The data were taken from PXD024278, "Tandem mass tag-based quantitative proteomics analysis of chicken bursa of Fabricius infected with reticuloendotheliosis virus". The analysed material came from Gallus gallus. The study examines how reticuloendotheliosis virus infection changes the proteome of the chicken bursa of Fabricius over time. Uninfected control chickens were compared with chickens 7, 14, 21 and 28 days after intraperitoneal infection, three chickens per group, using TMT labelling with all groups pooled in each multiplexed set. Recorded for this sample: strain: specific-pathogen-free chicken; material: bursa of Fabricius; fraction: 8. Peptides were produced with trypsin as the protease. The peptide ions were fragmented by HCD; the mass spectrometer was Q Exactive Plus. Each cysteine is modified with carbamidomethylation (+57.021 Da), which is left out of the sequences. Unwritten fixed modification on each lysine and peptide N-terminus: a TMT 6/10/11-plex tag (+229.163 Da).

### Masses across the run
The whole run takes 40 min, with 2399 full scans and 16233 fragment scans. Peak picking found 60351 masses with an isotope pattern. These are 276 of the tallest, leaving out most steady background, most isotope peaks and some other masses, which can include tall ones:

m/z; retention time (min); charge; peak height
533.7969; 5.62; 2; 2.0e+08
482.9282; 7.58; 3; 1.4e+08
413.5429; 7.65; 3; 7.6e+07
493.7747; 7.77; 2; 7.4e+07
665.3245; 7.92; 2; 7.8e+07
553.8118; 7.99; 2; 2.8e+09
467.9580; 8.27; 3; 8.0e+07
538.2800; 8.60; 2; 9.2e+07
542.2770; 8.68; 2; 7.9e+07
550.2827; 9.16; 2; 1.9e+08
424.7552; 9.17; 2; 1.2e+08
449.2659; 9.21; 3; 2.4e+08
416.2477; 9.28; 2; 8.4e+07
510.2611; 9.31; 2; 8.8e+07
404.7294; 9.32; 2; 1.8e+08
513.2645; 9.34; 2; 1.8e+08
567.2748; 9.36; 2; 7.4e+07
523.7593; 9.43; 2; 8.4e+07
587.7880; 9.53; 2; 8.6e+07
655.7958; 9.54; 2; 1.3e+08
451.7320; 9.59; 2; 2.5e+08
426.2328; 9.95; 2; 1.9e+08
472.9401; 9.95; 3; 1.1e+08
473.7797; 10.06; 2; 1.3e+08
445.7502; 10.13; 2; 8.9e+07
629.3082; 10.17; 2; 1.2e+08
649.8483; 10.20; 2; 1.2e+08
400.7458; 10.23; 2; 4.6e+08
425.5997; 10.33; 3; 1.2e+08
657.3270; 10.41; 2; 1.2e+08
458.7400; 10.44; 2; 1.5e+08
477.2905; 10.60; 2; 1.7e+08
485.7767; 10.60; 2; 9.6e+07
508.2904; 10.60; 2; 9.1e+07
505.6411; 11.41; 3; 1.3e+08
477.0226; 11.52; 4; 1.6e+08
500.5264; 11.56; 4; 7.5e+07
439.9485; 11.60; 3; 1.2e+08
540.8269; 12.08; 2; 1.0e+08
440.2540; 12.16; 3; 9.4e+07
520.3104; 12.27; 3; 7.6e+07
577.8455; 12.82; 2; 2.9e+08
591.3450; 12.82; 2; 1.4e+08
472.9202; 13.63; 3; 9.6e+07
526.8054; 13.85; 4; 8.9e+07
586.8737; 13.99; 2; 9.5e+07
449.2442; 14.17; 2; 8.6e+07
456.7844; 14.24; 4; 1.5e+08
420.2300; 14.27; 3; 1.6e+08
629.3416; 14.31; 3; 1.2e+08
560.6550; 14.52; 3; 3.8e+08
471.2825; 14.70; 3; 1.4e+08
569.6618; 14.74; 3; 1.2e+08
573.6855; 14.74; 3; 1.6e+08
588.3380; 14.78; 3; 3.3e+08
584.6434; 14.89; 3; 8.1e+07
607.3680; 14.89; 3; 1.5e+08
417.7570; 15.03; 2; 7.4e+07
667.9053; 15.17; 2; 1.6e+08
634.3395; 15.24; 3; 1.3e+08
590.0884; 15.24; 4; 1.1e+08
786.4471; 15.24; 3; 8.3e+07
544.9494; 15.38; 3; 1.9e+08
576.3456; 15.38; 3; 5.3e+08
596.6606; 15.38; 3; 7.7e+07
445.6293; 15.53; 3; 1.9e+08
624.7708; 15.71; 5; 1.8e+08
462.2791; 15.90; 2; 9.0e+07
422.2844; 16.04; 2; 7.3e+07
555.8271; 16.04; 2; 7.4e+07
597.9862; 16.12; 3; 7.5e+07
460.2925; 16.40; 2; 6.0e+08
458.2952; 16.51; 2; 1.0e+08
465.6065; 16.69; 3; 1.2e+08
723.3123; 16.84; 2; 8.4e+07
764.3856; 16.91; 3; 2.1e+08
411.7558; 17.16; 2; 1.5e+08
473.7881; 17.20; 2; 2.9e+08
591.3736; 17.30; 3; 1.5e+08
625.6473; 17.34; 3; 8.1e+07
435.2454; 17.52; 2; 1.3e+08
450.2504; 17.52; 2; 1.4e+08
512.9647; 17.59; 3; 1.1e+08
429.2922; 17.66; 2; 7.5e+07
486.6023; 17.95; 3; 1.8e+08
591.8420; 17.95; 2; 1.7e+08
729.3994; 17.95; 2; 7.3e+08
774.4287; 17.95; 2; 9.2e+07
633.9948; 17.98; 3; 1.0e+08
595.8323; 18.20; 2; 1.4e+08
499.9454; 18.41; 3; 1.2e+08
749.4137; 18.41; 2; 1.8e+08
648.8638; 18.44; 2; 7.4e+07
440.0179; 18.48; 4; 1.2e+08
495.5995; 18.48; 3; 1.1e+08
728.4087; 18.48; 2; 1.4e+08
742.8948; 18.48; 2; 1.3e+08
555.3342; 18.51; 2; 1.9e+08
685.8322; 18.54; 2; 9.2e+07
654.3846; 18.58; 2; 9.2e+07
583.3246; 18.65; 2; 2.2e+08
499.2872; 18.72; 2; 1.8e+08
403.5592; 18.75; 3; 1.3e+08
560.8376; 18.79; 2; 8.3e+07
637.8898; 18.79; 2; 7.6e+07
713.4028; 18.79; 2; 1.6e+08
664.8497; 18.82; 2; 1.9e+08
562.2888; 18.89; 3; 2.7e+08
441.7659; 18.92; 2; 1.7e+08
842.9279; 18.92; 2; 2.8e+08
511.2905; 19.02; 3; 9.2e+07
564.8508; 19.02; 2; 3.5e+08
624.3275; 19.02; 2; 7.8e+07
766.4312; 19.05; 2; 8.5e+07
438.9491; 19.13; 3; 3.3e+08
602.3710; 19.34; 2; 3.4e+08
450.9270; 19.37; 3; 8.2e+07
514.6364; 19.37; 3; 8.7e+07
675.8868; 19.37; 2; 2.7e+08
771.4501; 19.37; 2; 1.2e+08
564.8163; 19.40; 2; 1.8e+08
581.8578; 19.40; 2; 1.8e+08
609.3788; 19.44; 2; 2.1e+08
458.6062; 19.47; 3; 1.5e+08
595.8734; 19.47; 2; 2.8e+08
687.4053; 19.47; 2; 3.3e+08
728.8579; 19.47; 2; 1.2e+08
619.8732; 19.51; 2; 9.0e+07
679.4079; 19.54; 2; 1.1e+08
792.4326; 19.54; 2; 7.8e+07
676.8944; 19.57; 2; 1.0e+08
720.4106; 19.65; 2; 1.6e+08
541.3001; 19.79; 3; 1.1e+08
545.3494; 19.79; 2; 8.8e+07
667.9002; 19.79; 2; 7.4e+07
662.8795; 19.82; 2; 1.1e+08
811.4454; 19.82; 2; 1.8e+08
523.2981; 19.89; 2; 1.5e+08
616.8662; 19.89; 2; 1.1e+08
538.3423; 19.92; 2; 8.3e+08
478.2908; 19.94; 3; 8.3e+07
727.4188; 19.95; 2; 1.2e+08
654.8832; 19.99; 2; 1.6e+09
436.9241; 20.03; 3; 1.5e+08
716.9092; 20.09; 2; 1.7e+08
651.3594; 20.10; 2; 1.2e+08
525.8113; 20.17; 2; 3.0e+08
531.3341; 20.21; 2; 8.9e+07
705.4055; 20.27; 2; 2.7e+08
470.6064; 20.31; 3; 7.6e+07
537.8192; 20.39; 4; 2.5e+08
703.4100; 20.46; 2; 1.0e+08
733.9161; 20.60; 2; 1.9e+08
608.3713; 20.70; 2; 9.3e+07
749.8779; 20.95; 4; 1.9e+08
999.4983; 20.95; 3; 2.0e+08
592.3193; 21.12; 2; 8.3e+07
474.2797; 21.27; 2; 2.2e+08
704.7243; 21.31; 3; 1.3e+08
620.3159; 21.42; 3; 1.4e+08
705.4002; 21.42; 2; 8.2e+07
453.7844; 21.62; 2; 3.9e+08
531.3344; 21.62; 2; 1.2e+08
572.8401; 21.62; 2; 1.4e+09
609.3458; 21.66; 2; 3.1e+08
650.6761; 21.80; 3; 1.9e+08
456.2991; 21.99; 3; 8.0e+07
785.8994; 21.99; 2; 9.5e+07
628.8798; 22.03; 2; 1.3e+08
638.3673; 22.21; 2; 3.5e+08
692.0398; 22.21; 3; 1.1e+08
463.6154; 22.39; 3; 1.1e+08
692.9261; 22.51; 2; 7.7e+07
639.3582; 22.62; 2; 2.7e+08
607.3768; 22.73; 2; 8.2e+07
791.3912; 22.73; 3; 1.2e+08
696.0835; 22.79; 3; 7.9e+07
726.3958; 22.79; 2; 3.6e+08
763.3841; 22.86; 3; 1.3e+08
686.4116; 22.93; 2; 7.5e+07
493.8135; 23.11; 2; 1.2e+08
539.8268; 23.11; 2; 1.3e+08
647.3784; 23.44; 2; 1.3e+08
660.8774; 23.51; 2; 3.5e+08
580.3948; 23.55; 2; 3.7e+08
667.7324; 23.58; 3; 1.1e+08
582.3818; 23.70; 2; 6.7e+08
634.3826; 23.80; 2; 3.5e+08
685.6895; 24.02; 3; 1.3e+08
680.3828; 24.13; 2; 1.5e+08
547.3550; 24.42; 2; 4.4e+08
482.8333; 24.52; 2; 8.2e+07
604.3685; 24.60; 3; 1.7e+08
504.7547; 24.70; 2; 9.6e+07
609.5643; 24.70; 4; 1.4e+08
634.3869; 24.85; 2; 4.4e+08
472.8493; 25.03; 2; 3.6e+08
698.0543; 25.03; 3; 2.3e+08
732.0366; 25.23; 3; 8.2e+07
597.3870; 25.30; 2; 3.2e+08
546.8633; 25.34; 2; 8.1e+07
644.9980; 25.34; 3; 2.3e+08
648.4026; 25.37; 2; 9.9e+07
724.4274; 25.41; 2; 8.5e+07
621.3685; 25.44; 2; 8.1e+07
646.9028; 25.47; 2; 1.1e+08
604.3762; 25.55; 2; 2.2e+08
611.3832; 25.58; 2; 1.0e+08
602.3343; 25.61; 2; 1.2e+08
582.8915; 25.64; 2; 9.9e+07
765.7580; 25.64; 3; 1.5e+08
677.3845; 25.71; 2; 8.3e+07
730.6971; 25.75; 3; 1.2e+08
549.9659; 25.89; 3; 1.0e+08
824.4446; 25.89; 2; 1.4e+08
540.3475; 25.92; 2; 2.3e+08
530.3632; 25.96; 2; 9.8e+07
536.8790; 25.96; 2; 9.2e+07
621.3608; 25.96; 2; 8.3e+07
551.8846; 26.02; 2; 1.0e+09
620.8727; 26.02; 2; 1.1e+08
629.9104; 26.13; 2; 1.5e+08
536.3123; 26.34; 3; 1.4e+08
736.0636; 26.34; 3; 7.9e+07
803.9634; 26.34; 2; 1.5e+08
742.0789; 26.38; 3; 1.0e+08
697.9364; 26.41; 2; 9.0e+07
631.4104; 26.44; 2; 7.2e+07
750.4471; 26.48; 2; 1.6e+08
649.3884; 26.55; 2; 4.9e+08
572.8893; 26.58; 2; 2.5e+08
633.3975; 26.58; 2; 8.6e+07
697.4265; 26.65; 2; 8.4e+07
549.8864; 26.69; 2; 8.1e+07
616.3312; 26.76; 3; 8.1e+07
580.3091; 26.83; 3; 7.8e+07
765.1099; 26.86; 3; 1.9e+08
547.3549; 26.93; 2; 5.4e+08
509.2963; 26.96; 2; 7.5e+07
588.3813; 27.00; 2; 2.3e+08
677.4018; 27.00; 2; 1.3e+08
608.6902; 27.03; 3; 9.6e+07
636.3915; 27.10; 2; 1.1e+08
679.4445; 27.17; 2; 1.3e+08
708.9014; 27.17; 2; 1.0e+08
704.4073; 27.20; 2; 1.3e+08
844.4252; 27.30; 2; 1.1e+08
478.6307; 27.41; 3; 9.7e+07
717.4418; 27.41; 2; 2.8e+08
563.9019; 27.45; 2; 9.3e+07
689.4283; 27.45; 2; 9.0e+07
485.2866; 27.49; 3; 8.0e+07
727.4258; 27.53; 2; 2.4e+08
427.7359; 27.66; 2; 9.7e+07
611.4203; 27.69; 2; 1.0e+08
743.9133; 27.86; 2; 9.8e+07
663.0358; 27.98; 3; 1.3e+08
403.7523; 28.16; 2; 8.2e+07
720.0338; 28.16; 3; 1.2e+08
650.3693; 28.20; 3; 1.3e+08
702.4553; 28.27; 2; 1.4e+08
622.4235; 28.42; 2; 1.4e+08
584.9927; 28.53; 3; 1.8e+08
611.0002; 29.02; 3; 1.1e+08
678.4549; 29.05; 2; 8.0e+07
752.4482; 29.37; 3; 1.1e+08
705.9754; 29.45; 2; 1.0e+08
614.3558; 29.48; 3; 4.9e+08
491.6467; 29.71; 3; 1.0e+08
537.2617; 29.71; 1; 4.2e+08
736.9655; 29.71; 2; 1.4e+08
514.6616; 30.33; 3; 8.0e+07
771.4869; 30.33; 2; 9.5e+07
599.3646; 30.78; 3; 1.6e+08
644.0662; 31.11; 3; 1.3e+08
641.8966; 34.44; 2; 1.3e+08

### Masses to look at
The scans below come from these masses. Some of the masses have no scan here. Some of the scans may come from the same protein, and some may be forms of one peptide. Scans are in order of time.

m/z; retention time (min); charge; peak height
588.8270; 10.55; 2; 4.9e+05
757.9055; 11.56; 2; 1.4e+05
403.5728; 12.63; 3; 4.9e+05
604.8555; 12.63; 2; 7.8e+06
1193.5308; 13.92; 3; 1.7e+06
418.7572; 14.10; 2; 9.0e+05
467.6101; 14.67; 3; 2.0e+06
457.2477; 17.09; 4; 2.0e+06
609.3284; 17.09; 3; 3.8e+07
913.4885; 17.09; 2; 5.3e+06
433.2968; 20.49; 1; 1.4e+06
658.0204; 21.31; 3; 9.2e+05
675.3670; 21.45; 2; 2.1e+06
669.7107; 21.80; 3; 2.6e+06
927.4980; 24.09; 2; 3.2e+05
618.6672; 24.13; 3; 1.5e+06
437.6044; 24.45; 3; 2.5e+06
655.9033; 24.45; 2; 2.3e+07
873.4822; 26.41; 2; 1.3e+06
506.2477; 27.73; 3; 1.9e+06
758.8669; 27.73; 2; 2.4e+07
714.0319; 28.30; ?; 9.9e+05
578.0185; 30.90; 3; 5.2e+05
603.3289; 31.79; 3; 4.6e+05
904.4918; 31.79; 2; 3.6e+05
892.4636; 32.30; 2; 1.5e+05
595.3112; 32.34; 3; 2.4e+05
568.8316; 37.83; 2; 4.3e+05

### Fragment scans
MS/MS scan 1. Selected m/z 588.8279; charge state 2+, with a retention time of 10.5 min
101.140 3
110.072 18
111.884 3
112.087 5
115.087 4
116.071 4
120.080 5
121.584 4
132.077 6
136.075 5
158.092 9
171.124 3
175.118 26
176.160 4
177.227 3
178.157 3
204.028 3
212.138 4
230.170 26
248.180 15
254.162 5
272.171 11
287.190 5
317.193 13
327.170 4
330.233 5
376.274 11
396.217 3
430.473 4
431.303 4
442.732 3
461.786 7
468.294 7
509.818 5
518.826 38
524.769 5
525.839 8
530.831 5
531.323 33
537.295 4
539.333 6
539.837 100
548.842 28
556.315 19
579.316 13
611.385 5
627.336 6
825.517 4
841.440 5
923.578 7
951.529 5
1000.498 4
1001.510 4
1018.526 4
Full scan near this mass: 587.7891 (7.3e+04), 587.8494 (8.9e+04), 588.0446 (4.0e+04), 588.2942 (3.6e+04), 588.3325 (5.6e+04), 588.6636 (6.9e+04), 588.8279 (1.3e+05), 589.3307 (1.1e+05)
Assignment: unassigned

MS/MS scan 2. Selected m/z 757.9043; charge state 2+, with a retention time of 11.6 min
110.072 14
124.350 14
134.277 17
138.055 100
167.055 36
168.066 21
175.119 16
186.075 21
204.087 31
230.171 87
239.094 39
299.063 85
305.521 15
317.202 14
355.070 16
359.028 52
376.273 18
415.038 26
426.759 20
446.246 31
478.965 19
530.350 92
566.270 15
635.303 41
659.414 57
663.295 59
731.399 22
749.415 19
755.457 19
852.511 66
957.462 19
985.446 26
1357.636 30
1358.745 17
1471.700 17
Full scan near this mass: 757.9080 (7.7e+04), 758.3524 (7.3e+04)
Assignment: SEGCPPQPGK
How sure: 0.85
From: ATR interacting protein (G9MBR2)
Peak assignments: 376.273 = y1, 530.350 = y3, 755.457 = y5, 852.511 = y6, 426.759 = y6^2, 317.202 = b1, 446.246 = b2, 663.295 = b4, 985.446 = b7, 635.303 = a4, 957.462 = a7, 230.171 = cleaved tag

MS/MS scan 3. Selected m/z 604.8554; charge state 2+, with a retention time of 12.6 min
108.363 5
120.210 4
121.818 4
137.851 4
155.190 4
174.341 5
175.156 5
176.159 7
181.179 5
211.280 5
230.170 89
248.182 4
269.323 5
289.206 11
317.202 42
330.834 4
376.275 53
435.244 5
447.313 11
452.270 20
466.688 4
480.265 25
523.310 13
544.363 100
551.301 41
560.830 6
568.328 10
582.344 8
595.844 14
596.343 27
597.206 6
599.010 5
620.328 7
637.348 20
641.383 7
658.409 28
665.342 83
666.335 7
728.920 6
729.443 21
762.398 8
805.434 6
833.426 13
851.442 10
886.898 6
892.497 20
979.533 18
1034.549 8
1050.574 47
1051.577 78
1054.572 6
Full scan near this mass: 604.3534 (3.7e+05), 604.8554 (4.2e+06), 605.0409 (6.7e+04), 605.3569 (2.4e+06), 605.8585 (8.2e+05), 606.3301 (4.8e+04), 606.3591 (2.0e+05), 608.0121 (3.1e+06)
Assignment: SYANPAK
How sure: 0.99
From: Glutamine amidotransferase-like class 1 domain-containing protein 1 (PDDC1, A0A8V0ZLV0)
Peak assignments: 376.275 = y1, 447.313 = y2, 544.363 = y3, 658.409 = y4, 729.443 = y5, 892.497 = y6, 317.202 = b1, 480.265 = b2, 551.301 = b3, 665.342 = b4, 762.398 = b5, 833.426 = b6, 641.383 = y4-NH3, 289.206 = a1, 452.270 = a2, 523.310 = a3, 637.348 = a4, 805.434 = a6, 595.844 = precursor-H2O^2, 596.343 = precursor-NH3^2, 230.170 = cleaved tag

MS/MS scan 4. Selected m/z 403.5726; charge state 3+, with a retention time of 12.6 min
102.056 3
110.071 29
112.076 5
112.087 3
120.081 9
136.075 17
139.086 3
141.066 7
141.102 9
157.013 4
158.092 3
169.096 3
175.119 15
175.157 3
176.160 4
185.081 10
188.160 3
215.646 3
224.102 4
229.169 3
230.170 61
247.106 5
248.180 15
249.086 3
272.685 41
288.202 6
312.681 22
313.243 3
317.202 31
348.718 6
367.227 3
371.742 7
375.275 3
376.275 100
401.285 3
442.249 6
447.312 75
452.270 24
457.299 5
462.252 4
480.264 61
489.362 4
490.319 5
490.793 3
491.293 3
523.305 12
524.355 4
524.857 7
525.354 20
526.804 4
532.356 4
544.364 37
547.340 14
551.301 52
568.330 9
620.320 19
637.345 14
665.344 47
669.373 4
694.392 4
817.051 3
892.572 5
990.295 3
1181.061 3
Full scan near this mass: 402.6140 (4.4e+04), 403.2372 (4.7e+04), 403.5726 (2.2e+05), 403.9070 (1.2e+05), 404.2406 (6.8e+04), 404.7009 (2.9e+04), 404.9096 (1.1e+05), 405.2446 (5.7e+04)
The same neutral mass as scan 3, at another charge and at about the same time. Shared peaks include that scan's b1, b2, b3, b4, y1, y2 and y3.
Assignment: SYANPAK
How sure: 0.98
From: Glutamine amidotransferase-like class 1 domain-containing protein 1 (PDDC1, A0A8V0ZLV0)
Peak assignments: 376.275 = y1, 447.312 = y2, 544.364 = y3, 272.685 = y3^2, 317.202 = b1, 480.264 = b2, 551.301 = b3, 665.344 = b4, 215.646 = y2-NH3^2, 462.252 = b2-H2O, 452.270 = a2, 523.305 = a3, 637.345 = a4, 141.102 = int. PA-CO, 169.096 = int. PA, 136.075 = Imm-Y, 230.170 = cleaved tag

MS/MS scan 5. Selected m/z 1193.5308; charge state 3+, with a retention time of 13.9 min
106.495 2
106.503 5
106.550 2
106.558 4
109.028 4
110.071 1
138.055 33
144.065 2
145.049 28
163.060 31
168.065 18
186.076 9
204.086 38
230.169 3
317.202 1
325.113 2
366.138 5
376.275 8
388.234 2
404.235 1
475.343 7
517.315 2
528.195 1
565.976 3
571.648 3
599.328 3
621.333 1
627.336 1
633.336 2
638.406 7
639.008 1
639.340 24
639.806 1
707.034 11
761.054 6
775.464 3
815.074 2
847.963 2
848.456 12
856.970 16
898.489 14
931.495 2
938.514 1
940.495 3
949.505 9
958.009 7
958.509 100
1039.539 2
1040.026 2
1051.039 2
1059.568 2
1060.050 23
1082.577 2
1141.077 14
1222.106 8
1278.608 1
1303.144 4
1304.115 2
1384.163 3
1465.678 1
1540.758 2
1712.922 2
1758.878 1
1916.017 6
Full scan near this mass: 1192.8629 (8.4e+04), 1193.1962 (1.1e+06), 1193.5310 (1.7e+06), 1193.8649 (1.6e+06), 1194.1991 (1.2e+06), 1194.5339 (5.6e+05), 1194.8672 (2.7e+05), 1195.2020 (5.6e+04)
Assignment: SSLN[Glycan:HexNAc2Hex9]GSYHYVK via the M+1 peak
How sure: 0.90
From: Nucleoporin 210 (NUP210, A0A8V1AEA5)
Peak assignments: 376.275 = y1, 475.343 = y2, 638.406 = y3, 775.464 = y4, 388.234 = y4^2, 938.514 = y5, 1082.577 = y7, 317.202 = b1, 404.235 = b2, 517.315 = b3, 138.055 = HexNAc fragment oxonium, 144.065 = HexNAc fragment oxonium, 168.065 = HexNAc-2H2O oxonium, 186.076 = HexNAc-H2O oxonium, 204.086 = HexNAc oxonium, 366.138 = HexHexNAc oxonium, 528.195 = Hex2HexNAc oxonium, 571.648 = Y0^3, 639.340 = Y1^3, 707.034 = Y2^3, 761.054 = Y3^3, 815.074 = Y4^3, 856.970 = Y0^2, 958.509 = Y1^2, 1060.050 = Y2^2, 1141.077 = Y3^2, 1222.106 = Y4^2, 1303.144 = Y5^2, 1712.922 = Y0, 1916.017 = Y1, 110.071 = Imm-H, 230.169 = cleaved tag

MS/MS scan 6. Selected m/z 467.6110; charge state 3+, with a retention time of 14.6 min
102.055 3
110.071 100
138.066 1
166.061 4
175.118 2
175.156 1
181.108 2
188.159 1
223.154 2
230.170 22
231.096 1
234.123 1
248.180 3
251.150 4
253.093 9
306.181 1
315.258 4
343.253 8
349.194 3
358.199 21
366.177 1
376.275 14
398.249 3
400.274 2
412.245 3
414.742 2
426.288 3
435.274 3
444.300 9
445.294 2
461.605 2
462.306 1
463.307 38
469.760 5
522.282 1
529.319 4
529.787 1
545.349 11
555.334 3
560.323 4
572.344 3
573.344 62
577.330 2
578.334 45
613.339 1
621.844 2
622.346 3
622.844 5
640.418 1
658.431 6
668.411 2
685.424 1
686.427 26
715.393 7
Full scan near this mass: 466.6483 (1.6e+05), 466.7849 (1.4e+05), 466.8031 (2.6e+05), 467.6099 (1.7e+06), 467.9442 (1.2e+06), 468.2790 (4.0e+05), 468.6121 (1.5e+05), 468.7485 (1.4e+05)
Assignment: ITEIHDSK
How sure: 0.99
From: Phosphatidylinositol 3-kinase regulatory subunit beta (PIK3R2, E1C2C5)
Peak assignments: 376.275 = y1, 463.307 = y2, 578.334 = y3, 715.393 = y4, 358.199 = y4^2, 414.742 = y5^2, 529.787 = y7^2, 343.253 = b1, 444.300 = b2, 573.344 = b3, 686.427 = b4, 412.245 = b5^2, 469.760 = b6^2, 445.294 = y2-H2O, 223.154 = y2-H2O^2, 560.323 = y3-H2O, 349.194 = y4-H2O^2, 426.288 = b2-H2O, 555.334 = b3-H2O, 668.411 = b4-H2O, 315.258 = a1, 545.349 = a3, 658.431 = a4, 461.605 = precursor-H2O^3, 231.096 = int. TE, 251.150 = int. IH, 253.093 = int. HD, 366.177 = int. IHD, 102.055 = Imm-E, 110.071 = Imm-H, 230.170 = cleaved tag

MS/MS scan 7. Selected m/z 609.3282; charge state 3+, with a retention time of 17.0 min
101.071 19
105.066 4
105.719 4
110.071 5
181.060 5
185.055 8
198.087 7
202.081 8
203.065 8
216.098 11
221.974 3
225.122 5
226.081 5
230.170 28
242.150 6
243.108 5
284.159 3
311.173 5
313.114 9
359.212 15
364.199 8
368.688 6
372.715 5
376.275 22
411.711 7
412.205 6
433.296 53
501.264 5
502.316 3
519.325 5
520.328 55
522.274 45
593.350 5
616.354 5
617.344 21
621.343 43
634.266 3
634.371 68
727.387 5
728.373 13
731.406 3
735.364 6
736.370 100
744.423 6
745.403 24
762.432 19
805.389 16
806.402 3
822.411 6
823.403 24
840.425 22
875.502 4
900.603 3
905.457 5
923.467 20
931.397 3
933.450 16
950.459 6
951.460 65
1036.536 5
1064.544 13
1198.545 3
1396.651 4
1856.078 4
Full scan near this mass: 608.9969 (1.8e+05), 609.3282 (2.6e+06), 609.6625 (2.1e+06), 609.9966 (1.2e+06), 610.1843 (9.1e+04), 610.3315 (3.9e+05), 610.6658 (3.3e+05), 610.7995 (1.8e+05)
Assignment: EYVDSQLQNSGK
How sure: 0.99
From: Thioredoxin domain-containing protein 5 (RCJMB04_24o2, Q5ZIM7)
Peak assignments: 376.275 = y1, 433.296 = y2, 520.328 = y3, 634.371 = y4, 762.432 = y5, 359.212 = b1, 522.274 = b2, 621.343 = b3, 736.370 = b4, 823.403 = b5, 951.460 = b6, 1064.544 = b7, 502.316 = y3-H2O, 616.354 = y4-H2O, 617.344 = y4-NH3, 744.423 = y5-H2O, 745.403 = y5-NH3, 372.715 = y5-H2O^2, 805.389 = b5-H2O, 933.450 = b6-H2O, 593.350 = a3, 923.467 = a6, 185.055 = int. DS-H2O, 198.087 = int. SQ-H2O, 202.081 = int. NS, 203.065 = int. DS, 216.098 = int. SQ, 242.150 = int. QL, 243.108 = int. QN, 101.071 = Imm-Q, 230.170 = cleaved tag

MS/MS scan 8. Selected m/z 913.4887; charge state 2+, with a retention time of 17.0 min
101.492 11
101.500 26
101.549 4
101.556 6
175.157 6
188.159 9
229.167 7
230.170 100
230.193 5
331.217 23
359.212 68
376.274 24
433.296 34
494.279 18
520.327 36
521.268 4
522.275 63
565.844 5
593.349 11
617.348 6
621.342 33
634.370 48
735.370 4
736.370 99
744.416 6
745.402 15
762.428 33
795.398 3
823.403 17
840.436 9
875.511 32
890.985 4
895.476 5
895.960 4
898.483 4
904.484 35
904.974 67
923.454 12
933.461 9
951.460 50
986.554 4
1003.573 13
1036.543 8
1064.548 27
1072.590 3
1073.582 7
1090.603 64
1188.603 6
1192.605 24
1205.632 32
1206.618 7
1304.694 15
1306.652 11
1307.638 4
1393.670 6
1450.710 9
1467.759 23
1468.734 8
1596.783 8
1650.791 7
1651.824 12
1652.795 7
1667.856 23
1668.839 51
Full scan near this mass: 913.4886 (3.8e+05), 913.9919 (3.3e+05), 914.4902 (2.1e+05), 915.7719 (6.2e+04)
Same neutral mass as scan 7, in a different charge state and at about the same time. Shared peaks include scan 7's b5, b6, b7, y1, y2, y3, y4 and y5.
Assignment: EYVDSQLQNSGK
How sure: 0.99
From: Thioredoxin domain-containing protein 5 (RCJMB04_24o2, Q5ZIM7)
Peak assignments: 376.274 = y1, 433.296 = y2, 520.327 = y3, 634.370 = y4, 762.428 = y5, 875.511 = y6, 1003.573 = y7, 1090.603 = y8, 1205.632 = y9, 1304.694 = y10, 1467.759 = y11, 359.212 = b1, 522.275 = b2, 621.342 = b3, 736.370 = b4, 823.403 = b5, 951.460 = b6, 1064.548 = b7, 1192.605 = b8, 1306.652 = b9, 1393.670 = b10, 1450.710 = b11, 617.348 = y4-NH3, 744.416 = y5-H2O, 745.402 = y5-NH3, 1072.590 = y8-H2O, 1073.582 = y8-NH3, 1188.603 = y9-NH3, 331.217 = a1, 494.279 = a2, 593.349 = a3, 1036.543 = a7, 904.484 = precursor-H2O^2, 904.974 = precursor-NH3^2, 230.170 = cleaved tag

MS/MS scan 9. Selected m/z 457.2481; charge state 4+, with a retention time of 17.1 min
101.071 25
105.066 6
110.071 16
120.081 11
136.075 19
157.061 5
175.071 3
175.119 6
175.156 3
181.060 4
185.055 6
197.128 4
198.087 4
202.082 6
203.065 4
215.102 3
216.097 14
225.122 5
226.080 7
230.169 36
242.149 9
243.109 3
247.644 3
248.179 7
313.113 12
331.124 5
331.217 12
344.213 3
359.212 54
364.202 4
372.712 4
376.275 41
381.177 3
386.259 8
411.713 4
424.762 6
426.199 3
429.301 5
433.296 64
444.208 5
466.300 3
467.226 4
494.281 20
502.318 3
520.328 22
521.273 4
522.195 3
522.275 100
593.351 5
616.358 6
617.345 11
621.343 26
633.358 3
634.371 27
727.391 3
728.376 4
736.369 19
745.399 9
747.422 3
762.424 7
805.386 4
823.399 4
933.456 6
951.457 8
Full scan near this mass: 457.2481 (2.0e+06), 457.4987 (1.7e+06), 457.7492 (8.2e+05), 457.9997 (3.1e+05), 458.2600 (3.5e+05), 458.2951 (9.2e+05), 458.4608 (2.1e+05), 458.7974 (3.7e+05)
The same neutral mass as scan 8, in a different charge state and at about the same time. Shared peaks include that scan's b4, b5, b6, y1, y2, y3, y4 and y5.
Assignment: EYVDSQLQNSGK
How sure: 0.99
From: Thioredoxin domain-containing protein 5 (RCJMB04_24o2, Q5ZIM7)
Peak assignments: 376.275 = y1, 433.296 = y2, 520.328 = y3, 634.371 = y4, 762.424 = y5, 359.212 = b1, 522.275 = b2, 621.343 = b3, 736.369 = b4, 823.399 = b5, 951.457 = b6, 502.318 = y3-H2O, 616.358 = y4-H2O, 617.345 = y4-NH3, 745.399 = y5-NH3, 372.712 = y5-H2O^2, 805.386 = b5-H2O, 933.456 = b6-H2O, 331.217 = a1, 494.281 = a2, 593.351 = a3, 175.071 = int. DS-CO, 185.055 = int. DS-H2O, 198.087 = int. SQ-H2O, 202.082 = int. NS, 203.065 = int. DS, 215.102 = int. VD, 216.097 = int. SQ, 242.149 = int. QL, 243.109 = int. QN, 313.113 = int. DSQ-H2O, 331.124 = int. DSQ, 444.208 = int. DSQL, 101.071 = Imm-Q, 136.075 = Imm-Y, 230.169 = cleaved tag

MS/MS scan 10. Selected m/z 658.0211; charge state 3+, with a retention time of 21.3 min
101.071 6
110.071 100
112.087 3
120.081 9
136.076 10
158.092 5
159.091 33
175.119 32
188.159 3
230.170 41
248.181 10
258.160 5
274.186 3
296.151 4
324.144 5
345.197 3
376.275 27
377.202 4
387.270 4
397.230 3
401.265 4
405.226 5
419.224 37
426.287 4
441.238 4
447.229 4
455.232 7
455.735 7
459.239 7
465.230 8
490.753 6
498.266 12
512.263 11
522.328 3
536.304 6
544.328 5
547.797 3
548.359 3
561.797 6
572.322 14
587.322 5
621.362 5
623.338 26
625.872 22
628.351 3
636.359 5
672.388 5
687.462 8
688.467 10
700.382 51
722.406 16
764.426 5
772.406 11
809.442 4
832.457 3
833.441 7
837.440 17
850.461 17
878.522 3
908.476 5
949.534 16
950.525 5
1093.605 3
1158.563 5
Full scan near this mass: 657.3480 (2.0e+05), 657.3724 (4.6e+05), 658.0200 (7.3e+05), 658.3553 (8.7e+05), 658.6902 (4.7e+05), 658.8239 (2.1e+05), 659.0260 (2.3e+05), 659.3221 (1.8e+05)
Assignment: N[Deamidated]NIQHWVQVSCK
How sure: 0.90
Alternative assignments: NN[Deamidated]IQHWVQVSCK (prob. 0.05)
The site of the modification is ambiguous.
From: Nucleoporin 210 (NUP210, A0A8V1AEA5)
Peak assignments (first sequence): 376.275 = y1, 536.304 = y2, 623.338 = y3, 722.406 = y4, 850.461 = y5, 949.534 = y6, 345.197 = b1, 459.239 = b2, 572.322 = b3, 700.382 = b4, 837.440 = b5, 419.224 = b5^2, 512.263 = b6^2, 561.797 = b7^2, 832.457 = y5-H2O, 833.441 = y5-NH3, 544.328 = a3, 672.388 = a4, 809.442 = a5, 296.151 = int. HW-CO, 324.144 = int. HW, 101.071 = Imm-Q, 110.071 = Imm-H, 159.091 = Imm-W, 230.170 = cleaved tag

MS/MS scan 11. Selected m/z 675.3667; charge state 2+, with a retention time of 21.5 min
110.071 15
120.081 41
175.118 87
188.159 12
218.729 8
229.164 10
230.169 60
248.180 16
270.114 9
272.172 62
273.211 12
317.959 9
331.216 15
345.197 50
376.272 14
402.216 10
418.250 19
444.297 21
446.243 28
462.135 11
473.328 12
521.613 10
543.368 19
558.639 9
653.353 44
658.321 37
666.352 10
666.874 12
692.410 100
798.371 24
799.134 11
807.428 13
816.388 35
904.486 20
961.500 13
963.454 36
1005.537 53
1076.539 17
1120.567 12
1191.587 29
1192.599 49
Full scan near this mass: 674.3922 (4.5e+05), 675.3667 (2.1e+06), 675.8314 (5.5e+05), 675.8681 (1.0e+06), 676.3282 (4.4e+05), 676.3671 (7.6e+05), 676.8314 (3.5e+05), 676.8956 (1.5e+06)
Assignment: DTPDGTFLVR
How sure: 0.99
From: Phosphatidylinositol 3-kinase regulatory subunit beta (PIK3R2, E1C2C5)
Peak assignments: 175.118 = y1, 692.410 = y6, 807.428 = y7, 904.486 = y8, 1005.537 = y9, 345.197 = b1, 446.243 = b2, 658.321 = b4, 816.388 = b6, 963.454 = b7, 1076.539 = b8, 798.371 = b6-H2O, 418.250 = a2, 666.352 = precursor-H2O^2, 120.081 = Imm-F, 230.169 = cleaved tag

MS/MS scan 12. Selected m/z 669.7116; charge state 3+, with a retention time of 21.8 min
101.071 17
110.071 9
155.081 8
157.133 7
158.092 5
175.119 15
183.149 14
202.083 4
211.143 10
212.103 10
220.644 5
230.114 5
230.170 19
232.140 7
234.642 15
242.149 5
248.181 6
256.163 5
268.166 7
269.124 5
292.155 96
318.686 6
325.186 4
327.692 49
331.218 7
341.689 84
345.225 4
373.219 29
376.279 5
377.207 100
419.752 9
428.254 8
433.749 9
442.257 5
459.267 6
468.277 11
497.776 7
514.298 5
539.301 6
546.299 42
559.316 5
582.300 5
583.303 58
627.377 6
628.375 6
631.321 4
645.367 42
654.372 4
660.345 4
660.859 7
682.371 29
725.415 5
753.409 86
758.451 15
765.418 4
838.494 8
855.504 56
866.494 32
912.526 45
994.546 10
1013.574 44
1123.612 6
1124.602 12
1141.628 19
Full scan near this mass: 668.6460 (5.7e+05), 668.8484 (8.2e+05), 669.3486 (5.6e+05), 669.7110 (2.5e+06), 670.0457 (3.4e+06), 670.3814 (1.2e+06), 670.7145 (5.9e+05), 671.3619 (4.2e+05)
Assignment: THDVAIQTGPLVSNLGR
How sure: 0.99
From: Cordon-bleu WH2 repeat protein like 1 (COBLL1, A0A8V1A8V7)
Peak assignments: 175.119 = y1, 232.140 = y2, 345.225 = y3, 459.267 = y4, 546.299 = y5, 645.367 = y6, 758.451 = y7, 855.504 = y8, 428.254 = y8^2, 912.526 = y9, 1013.574 = y10, 1141.628 = y11, 331.218 = b1, 468.277 = b2, 234.642 = b2^2, 583.303 = b3, 292.155 = b3^2, 682.371 = b4, 341.689 = b4^2, 753.409 = b5, 377.207 = b5^2, 866.494 = b6, 433.749 = b6^2, 994.546 = b7, 497.776 = b7^2, 158.092 = y1-NH3, 1123.612 = y11-H2O, 1124.602 = y11-NH3, 654.372 = y13-H2O^2, 539.301 = b8-H2O^2, 725.415 = a5, 838.494 = a6, 155.081 = int. GP, 183.149 = int. PL-CO, 202.083 = int. SN, 211.143 = int. PL, 212.103 = int. QT-H2O, 230.114 = int. QT, 242.149 = int. IQ, 268.166 = int. GPL, 101.071 = Imm-Q, 110.071 = Imm-H, 230.170 = cleaved tag

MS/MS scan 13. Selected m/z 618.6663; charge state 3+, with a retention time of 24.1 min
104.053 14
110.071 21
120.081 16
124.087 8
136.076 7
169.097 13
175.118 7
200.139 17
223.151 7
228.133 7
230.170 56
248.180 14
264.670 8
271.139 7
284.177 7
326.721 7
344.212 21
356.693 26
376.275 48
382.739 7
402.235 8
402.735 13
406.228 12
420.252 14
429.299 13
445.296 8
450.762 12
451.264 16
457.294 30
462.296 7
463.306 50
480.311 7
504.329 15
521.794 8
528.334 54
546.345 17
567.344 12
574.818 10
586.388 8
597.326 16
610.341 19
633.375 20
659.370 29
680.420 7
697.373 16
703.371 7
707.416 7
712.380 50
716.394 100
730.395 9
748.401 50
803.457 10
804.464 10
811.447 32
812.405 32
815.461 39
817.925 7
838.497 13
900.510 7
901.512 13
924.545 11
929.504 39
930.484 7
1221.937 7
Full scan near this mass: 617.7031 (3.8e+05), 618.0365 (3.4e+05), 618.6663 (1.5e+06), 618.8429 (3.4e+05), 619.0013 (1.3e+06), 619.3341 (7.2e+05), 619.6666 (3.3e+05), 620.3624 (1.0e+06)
Assignment: NIAMGVNLN[Deamidated]SM[Oxidation]SK
How sure: 0.90
From: Proliferating cell nuclear antigen (PCNA, Q9DEA3)
Peak assignments: 376.275 = y1, 463.306 = y2, 610.341 = y3, 697.373 = y4, 812.405 = y5, 344.212 = b1, 457.294 = b2, 528.334 = b3, 659.370 = b4, 716.394 = b5, 815.461 = b6, 929.504 = b7, 445.296 = y2-H2O, 223.151 = y2-H2O^2, 546.345 = y3-CH4SO, 633.375 = y4-CH4SO, 748.401 = y5-CH4SO, 429.299 = a2, 901.512 = a7, 200.139 = int. NL-CO, 228.133 = int. NL, 271.139 = int. GVN, 104.053 = Imm-M, 230.170 = cleaved tag

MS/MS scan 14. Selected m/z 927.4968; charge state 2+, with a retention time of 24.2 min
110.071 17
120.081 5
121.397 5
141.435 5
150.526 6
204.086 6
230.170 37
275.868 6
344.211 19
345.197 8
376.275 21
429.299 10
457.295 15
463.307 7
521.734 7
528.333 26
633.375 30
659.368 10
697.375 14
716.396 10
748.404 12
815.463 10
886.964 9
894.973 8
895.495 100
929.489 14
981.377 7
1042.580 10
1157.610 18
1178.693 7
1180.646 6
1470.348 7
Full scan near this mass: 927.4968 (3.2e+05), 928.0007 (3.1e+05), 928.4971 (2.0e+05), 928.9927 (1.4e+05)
The same neutral mass as scan 13, at another charge and at about the same time. The peaks in common include scan 13's b2, b3, b4, b5, b6, y1, y2 and y4.
Assignment: NIAMGVNLN[Deamidated]SM[Oxidation]SK
How sure: 0.90
From: Proliferating cell nuclear antigen (PCNA, Q9DEA3)
Peak assignments: 376.275 = y1, 463.307 = y2, 697.375 = y4, 344.211 = b1, 457.295 = b2, 528.333 = b3, 659.368 = b4, 716.396 = b5, 815.463 = b6, 1042.580 = b8, 1157.610 = b9, 633.375 = y4-CH4SO, 748.404 = y5-CH4SO, 429.299 = a2, 895.495 = precursor-CH4SO^2, 230.170 = cleaved tag

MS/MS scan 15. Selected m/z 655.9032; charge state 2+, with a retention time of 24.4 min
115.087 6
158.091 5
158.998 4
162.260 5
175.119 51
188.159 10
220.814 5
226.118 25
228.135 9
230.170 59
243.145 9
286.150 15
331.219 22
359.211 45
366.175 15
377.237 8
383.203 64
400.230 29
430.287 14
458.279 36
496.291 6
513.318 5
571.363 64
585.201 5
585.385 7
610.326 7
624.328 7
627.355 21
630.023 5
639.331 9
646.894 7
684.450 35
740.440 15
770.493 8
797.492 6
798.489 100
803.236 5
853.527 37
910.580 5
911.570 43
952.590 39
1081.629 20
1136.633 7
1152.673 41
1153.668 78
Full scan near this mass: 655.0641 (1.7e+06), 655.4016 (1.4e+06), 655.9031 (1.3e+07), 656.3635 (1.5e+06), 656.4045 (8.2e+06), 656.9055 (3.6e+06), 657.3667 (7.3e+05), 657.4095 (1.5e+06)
Assignment: EVLINIPQR
How sure: 0.99
From: Nucleoporin 210 (NUP210, A0A8V1AEA5)
Peak assignments: 175.119 = y1, 400.230 = y3, 627.355 = y5, 740.440 = y6, 853.527 = y7, 952.590 = y8, 359.211 = b1, 458.279 = b2, 571.363 = b3, 684.450 = b4, 798.489 = b5, 911.570 = b6, 158.091 = y1-NH3, 286.150 = y2-NH3, 383.203 = y3-NH3, 496.291 = y4-NH3, 610.326 = y5-NH3, 331.219 = a1, 430.287 = a2, 770.493 = a5, 646.894 = precursor-H2O^2, 226.118 = int. PQ, 228.135 = int. IN, 230.170 = cleaved tag

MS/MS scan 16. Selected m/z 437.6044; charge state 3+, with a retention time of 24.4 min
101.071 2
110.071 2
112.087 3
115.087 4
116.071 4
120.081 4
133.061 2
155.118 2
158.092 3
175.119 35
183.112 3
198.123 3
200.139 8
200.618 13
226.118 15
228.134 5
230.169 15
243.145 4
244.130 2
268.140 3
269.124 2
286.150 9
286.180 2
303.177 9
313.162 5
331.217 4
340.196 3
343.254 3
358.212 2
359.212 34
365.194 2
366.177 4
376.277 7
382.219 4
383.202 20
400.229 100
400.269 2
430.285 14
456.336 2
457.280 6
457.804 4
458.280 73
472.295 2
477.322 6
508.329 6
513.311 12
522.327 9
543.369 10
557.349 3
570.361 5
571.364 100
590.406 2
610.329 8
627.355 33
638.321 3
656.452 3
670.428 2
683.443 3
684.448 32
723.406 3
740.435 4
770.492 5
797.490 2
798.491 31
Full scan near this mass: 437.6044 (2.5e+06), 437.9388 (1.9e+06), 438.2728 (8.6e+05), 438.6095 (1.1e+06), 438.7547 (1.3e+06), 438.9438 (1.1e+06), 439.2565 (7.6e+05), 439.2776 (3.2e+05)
The same neutral mass as scan 15, in a different charge state and at about the same time. Shared peaks include that scan's b2, b3, b4, b5, y1, y3, y5 and y6.
Assignment: EVLINIPQR
How sure: 0.99
From: Nucleoporin 210 (NUP210, A0A8V1AEA5)
Peak assignments: 175.119 = y1, 303.177 = y2, 400.229 = y3, 200.618 = y3^2, 513.311 = y4, 627.355 = y5, 740.435 = y6, 359.212 = b1, 458.280 = b2, 571.364 = b3, 684.448 = b4, 798.491 = b5, 158.092 = y1-NH3, 286.150 = y2-NH3, 382.219 = y3-H2O, 383.202 = y3-NH3, 610.329 = y5-NH3, 723.406 = y6-NH3, 331.217 = a1, 430.285 = a2, 543.369 = a3, 656.452 = a4, 770.492 = a5, 198.123 = int. PQ-CO, 200.139 = int. IN-CO, 226.118 = int. PQ, 228.134 = int. IN, 101.071 = Imm-Q, 112.087 = Imm-R-NH3, 230.169 = cleaved tag

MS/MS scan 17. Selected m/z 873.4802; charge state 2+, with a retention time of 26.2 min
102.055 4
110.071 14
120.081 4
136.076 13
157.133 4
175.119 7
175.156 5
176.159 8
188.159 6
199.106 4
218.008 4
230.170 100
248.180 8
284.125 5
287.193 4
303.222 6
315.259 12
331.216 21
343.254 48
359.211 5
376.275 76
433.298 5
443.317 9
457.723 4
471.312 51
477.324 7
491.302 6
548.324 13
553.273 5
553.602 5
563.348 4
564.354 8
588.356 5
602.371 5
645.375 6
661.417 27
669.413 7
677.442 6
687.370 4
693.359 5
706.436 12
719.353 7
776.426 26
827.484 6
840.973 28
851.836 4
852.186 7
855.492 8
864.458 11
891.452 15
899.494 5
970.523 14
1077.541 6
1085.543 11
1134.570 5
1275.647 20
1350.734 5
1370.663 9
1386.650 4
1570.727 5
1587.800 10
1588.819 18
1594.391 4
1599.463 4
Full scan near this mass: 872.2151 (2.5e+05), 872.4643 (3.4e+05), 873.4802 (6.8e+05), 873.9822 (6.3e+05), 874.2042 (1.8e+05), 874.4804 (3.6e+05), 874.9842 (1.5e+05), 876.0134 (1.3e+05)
Assignment: LQPTWN[Deamidated]DLGDK
How sure: 0.99
From: Thioredoxin domain-containing protein 5 (RCJMB04_24o2, Q5ZIM7)
Peak assignments: 376.275 = y1, 491.302 = y2, 548.324 = y3, 1077.541 = y7, 1275.647 = y9, 343.254 = b1, 471.312 = b2, 669.413 = b4, 855.492 = b5, 970.523 = b6, 1085.543 = b7, 315.259 = a1, 443.317 = a2, 199.106 = int. PT, 230.170 = cleaved tag

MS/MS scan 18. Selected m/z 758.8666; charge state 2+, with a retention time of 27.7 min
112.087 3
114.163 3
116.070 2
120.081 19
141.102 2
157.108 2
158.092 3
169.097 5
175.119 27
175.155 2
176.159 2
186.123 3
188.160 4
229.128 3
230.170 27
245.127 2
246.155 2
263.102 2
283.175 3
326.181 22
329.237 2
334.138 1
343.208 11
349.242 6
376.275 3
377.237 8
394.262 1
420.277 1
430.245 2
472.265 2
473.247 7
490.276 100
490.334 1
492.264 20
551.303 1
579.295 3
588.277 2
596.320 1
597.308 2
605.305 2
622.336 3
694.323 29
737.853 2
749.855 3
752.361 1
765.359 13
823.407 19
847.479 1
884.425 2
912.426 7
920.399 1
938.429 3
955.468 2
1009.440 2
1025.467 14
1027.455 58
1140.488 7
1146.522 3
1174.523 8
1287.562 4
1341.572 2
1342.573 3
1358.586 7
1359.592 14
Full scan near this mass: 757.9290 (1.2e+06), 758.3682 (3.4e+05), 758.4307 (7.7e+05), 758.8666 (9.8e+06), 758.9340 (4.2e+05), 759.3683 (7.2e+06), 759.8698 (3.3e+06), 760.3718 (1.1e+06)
Assignment: FDSDAFDFPAR
How sure: 0.99
From: Nucleoporin 210 (NUP210, A0A8V1AEA5)
Peak assignments: 175.119 = y1, 246.155 = y2, 343.208 = y3, 490.276 = y4, 605.305 = y5, 823.407 = y7, 938.429 = y8, 1025.467 = y9, 1140.488 = y10, 377.237 = b1, 492.264 = b2, 579.295 = b3, 694.323 = b4, 765.359 = b5, 912.426 = b6, 1027.455 = b7, 1174.523 = b8, 157.108 = y1-H2O, 158.092 = y1-NH3, 229.128 = y2-NH3, 326.181 = y3-NH3, 472.265 = y4-H2O, 473.247 = y4-NH3, 588.277 = y5-NH3, 1009.440 = b7-H2O, 349.242 = a1, 551.303 = a3, 1146.522 = a8, 749.855 = precursor-H2O^2, 141.102 = int. PA-CO, 169.097 = int. PA, 245.127 = int. FP, 263.102 = int. FD, 334.138 = int. DAF, 112.087 = Imm-R-NH3, 120.081 = Imm-F, 230.170 = cleaved tag

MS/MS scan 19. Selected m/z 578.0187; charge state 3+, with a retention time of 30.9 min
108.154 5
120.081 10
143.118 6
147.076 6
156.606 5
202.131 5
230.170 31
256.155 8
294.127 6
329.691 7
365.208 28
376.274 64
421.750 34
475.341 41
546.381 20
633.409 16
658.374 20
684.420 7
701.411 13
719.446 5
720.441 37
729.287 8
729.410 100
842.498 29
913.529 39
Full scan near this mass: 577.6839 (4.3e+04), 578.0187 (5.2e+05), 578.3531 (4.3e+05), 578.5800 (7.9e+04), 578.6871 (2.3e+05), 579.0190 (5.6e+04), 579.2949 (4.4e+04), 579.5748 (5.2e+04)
Assignment: PSPFALAVSSAVK
How sure: 0.99
From: Cordon-bleu WH2 repeat protein like 1 (COBLL1, A0A8V1A8V7)
Peak assignments: 376.274 = y1, 475.341 = y2, 546.381 = y3, 633.409 = y4, 720.441 = y5, 658.374 = b4, 729.410 = b5, 842.498 = b6, 913.529 = b7, 701.411 = a5, 120.081 = Imm-F, 230.170 = cleaved tag

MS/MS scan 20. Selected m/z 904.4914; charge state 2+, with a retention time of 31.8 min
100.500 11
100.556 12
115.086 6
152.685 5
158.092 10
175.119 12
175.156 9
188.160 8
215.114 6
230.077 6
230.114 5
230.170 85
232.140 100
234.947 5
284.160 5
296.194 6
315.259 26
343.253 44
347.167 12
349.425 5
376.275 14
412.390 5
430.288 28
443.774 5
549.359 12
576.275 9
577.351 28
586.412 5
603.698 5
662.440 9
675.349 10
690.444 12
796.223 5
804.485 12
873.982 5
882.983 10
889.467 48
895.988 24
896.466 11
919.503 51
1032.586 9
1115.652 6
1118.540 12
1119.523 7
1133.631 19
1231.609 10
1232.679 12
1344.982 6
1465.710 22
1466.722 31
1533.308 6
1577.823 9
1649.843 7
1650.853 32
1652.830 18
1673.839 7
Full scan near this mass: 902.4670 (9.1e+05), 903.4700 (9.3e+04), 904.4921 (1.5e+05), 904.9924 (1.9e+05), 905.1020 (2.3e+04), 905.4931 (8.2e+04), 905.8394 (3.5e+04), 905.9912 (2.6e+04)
Assignment: LSFLNDLTVTQDGR
How sure: 0.99
From: Adipocyte plasma membrane-associated protein (APMAP, Q5ZIF1)
Peak assignments: 175.119 = y1, 232.140 = y2, 347.167 = y3, 576.275 = y5, 675.349 = y6, 889.467 = y8, 1118.540 = y10, 1231.609 = y11, 1465.710 = y13, 343.253 = b1, 430.288 = b2, 577.351 = b3, 690.444 = b4, 804.485 = b5, 919.503 = b6, 1032.586 = b7, 1133.631 = b8, 158.092 = y1-NH3, 215.114 = y2-NH3, 315.259 = a1, 549.359 = a3, 662.440 = a4, 895.988 = precursor-NH3^2, 230.077 = int. ND, 230.114 = int. TQ, 230.170 = cleaved tag, 1466.722 = y13 13C

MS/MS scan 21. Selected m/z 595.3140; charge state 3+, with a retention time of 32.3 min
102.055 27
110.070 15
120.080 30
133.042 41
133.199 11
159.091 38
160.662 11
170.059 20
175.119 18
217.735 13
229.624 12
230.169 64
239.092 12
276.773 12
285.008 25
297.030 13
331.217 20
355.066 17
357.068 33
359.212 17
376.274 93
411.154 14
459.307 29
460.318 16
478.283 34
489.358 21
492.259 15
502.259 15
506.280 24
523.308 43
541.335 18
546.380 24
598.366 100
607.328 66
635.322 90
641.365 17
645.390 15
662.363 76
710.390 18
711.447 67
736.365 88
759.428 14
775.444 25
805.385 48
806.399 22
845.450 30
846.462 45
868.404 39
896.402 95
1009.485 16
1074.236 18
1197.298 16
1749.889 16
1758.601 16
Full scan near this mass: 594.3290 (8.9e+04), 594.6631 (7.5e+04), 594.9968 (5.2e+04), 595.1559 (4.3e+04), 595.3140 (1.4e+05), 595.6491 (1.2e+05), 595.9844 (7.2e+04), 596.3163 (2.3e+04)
Assignment: TFEECILGLAM[Oxidation]VR
How sure: 0.99
From: Pre-mRNA-processing factor 39 (FAM179B, A0A3Q2U6Y4)
Peak assignments: 175.119 = y1, 492.259 = y4, 662.363 = y6, 775.444 = y7, 331.217 = b1, 478.283 = b2, 607.328 = b3, 736.365 = b4, 896.402 = b5, 1009.485 = b6, 598.366 = y6-CH4SO, 711.447 = y7-CH4SO, 868.404 = a5, 102.055 = Imm-E, 120.080 = Imm-F, 133.042 = Imm-C(cam), 230.169 = cleaved tag

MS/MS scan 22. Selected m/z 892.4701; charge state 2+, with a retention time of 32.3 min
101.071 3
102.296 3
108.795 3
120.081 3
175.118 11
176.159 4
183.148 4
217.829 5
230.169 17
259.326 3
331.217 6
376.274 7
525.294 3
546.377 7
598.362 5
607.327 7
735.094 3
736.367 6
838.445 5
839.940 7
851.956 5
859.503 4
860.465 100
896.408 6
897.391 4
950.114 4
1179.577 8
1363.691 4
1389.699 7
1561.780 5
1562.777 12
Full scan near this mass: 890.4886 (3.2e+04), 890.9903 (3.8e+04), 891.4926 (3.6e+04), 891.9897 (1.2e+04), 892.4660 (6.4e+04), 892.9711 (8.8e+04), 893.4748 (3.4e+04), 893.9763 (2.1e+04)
Same neutral mass as scan 21, in a different charge state and at about the same time. Shared peaks include scan 21's b1, b3, b4, b5 and y1.
Assignment: TFEECILGLAM[Oxidation]VR
How sure: 0.80
From: Pre-mRNA-processing factor 39 (FAM179B, A0A3Q2U6Y4), if the peptide is right
Peak assignments: 175.118 = y1, 331.217 = b1, 607.327 = b3, 736.367 = b4, 896.408 = b5, 1179.577 = b8, 1363.691 = b10, 598.362 = y6-CH4SO, 860.465 = precursor-CH4SO^2, 120.081 = Imm-F, 230.169 = cleaved tag

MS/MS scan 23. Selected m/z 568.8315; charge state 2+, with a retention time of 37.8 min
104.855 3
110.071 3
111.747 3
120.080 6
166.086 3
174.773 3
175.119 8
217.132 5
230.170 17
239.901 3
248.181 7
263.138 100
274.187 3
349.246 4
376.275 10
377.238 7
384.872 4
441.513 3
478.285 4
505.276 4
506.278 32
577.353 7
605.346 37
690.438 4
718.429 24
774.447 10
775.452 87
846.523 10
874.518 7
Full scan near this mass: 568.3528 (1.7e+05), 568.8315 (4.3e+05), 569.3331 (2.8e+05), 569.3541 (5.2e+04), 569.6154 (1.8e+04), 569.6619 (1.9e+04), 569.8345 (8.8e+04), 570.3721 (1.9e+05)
Assignment: FEVLGVPF
How sure: 0.99
From: Ras-related protein Rab-34 (RAB34, A0A8V1AGP3)
Peak assignments: 166.086 = y1, 263.138 = y2, 377.238 = b1, 506.278 = b2, 605.346 = b3, 718.429 = b4, 775.452 = b5, 874.518 = b6, 349.246 = a1, 478.285 = a2, 577.353 = a3, 690.438 = a4, 846.523 = a6, 120.080 = Imm-F, 230.170 = cleaved tag

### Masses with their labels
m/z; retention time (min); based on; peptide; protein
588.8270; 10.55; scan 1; unknown; -
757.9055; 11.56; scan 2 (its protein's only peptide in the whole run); SEGCPPQPGK; ATR interacting protein (G9MBR2) (rests on one peptide)
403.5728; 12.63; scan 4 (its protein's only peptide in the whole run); SYANPAK; PDDC1 (rests on one peptide)
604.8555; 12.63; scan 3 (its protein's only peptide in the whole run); SYANPAK; PDDC1 (rests on one peptide)
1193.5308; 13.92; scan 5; SSLN[Glycan:HexNAc2Hex9]GSYHYVK via the M+1 peak; NUP210
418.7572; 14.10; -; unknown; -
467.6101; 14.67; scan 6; ITEIHDSK; PIK3R2
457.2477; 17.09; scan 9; EYVDSQLQNSGK; Thioredoxin domain-containing protein 5 (Q5ZIM7)
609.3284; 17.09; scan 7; EYVDSQLQNSGK; Thioredoxin domain-containing protein 5 (Q5ZIM7)
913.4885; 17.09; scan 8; EYVDSQLQNSGK; Thioredoxin domain-containing protein 5 (Q5ZIM7)
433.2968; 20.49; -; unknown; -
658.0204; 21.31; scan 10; N[Deamidated]NIQHWVQVSCK (site uncertain); NUP210
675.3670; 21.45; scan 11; DTPDGTFLVR; PIK3R2
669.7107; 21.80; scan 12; THDVAIQTGPLVSNLGR; COBLL1
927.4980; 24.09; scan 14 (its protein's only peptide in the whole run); NIAMGVNLN[Deamidated]SM[Oxidation]SK; PCNA (rests on one peptide)
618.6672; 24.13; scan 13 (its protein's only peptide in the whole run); NIAMGVNLN[Deamidated]SM[Oxidation]SK; PCNA (rests on one peptide)
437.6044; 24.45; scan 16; EVLINIPQR; NUP210
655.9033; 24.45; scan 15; EVLINIPQR; NUP210
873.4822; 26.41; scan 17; LQPTWN[Deamidated]DLGDK; Thioredoxin domain-containing protein 5 (Q5ZIM7)
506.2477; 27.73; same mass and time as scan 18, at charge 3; FDSDAFDFPAR; NUP210
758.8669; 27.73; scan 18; FDSDAFDFPAR; NUP210
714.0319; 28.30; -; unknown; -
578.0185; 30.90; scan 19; PSPFALAVSSAVK; COBLL1
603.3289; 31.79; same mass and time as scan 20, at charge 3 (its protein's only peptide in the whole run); LSFLNDLTVTQDGR; APMAP (rests on one peptide)
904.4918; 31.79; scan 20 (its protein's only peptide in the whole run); LSFLNDLTVTQDGR; APMAP (rests on one peptide)
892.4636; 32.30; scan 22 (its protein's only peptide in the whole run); TFEECILGLAM[Oxidation]VR (uncertain); FAM179B, if the peptide is right (rests on one peptide)
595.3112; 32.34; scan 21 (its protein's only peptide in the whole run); TFEECILGLAM[Oxidation]VR; FAM179B (rests on one peptide)
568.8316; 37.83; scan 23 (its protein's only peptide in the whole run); FEVLGVPF; RAB34 (rests on one peptide)

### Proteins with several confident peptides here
- Scans 5, 10, 15, 16 and 18: 4 peptides of Nucleoporin 210 (NUP210, A0A8V1AEA5). These scans cover residues 398-408, 646-657, 1491-1499 and 1558-1568 of its 1831 residues.
- Scans 6 and 11: 2 peptides of Phosphatidylinositol 3-kinase regulatory subunit beta (PIK3R2, E1C2C5). These scans cover residues 354-363 and 540-547 of its 731 residues.
- Scans 7, 8, 9 and 17: 2 peptides of Thioredoxin domain-containing protein 5 (RCJMB04_24o2, Q5ZIM7). These scans cover residues 77-87 and 270-281 of its 414 residues.
- Scans 12 and 19: 2 peptides of Cordon-bleu WH2 repeat protein like 1 (COBLL1, A0A8V1A8V7). These scans cover residues 609-625 and 999-1011 of its 1162 residues.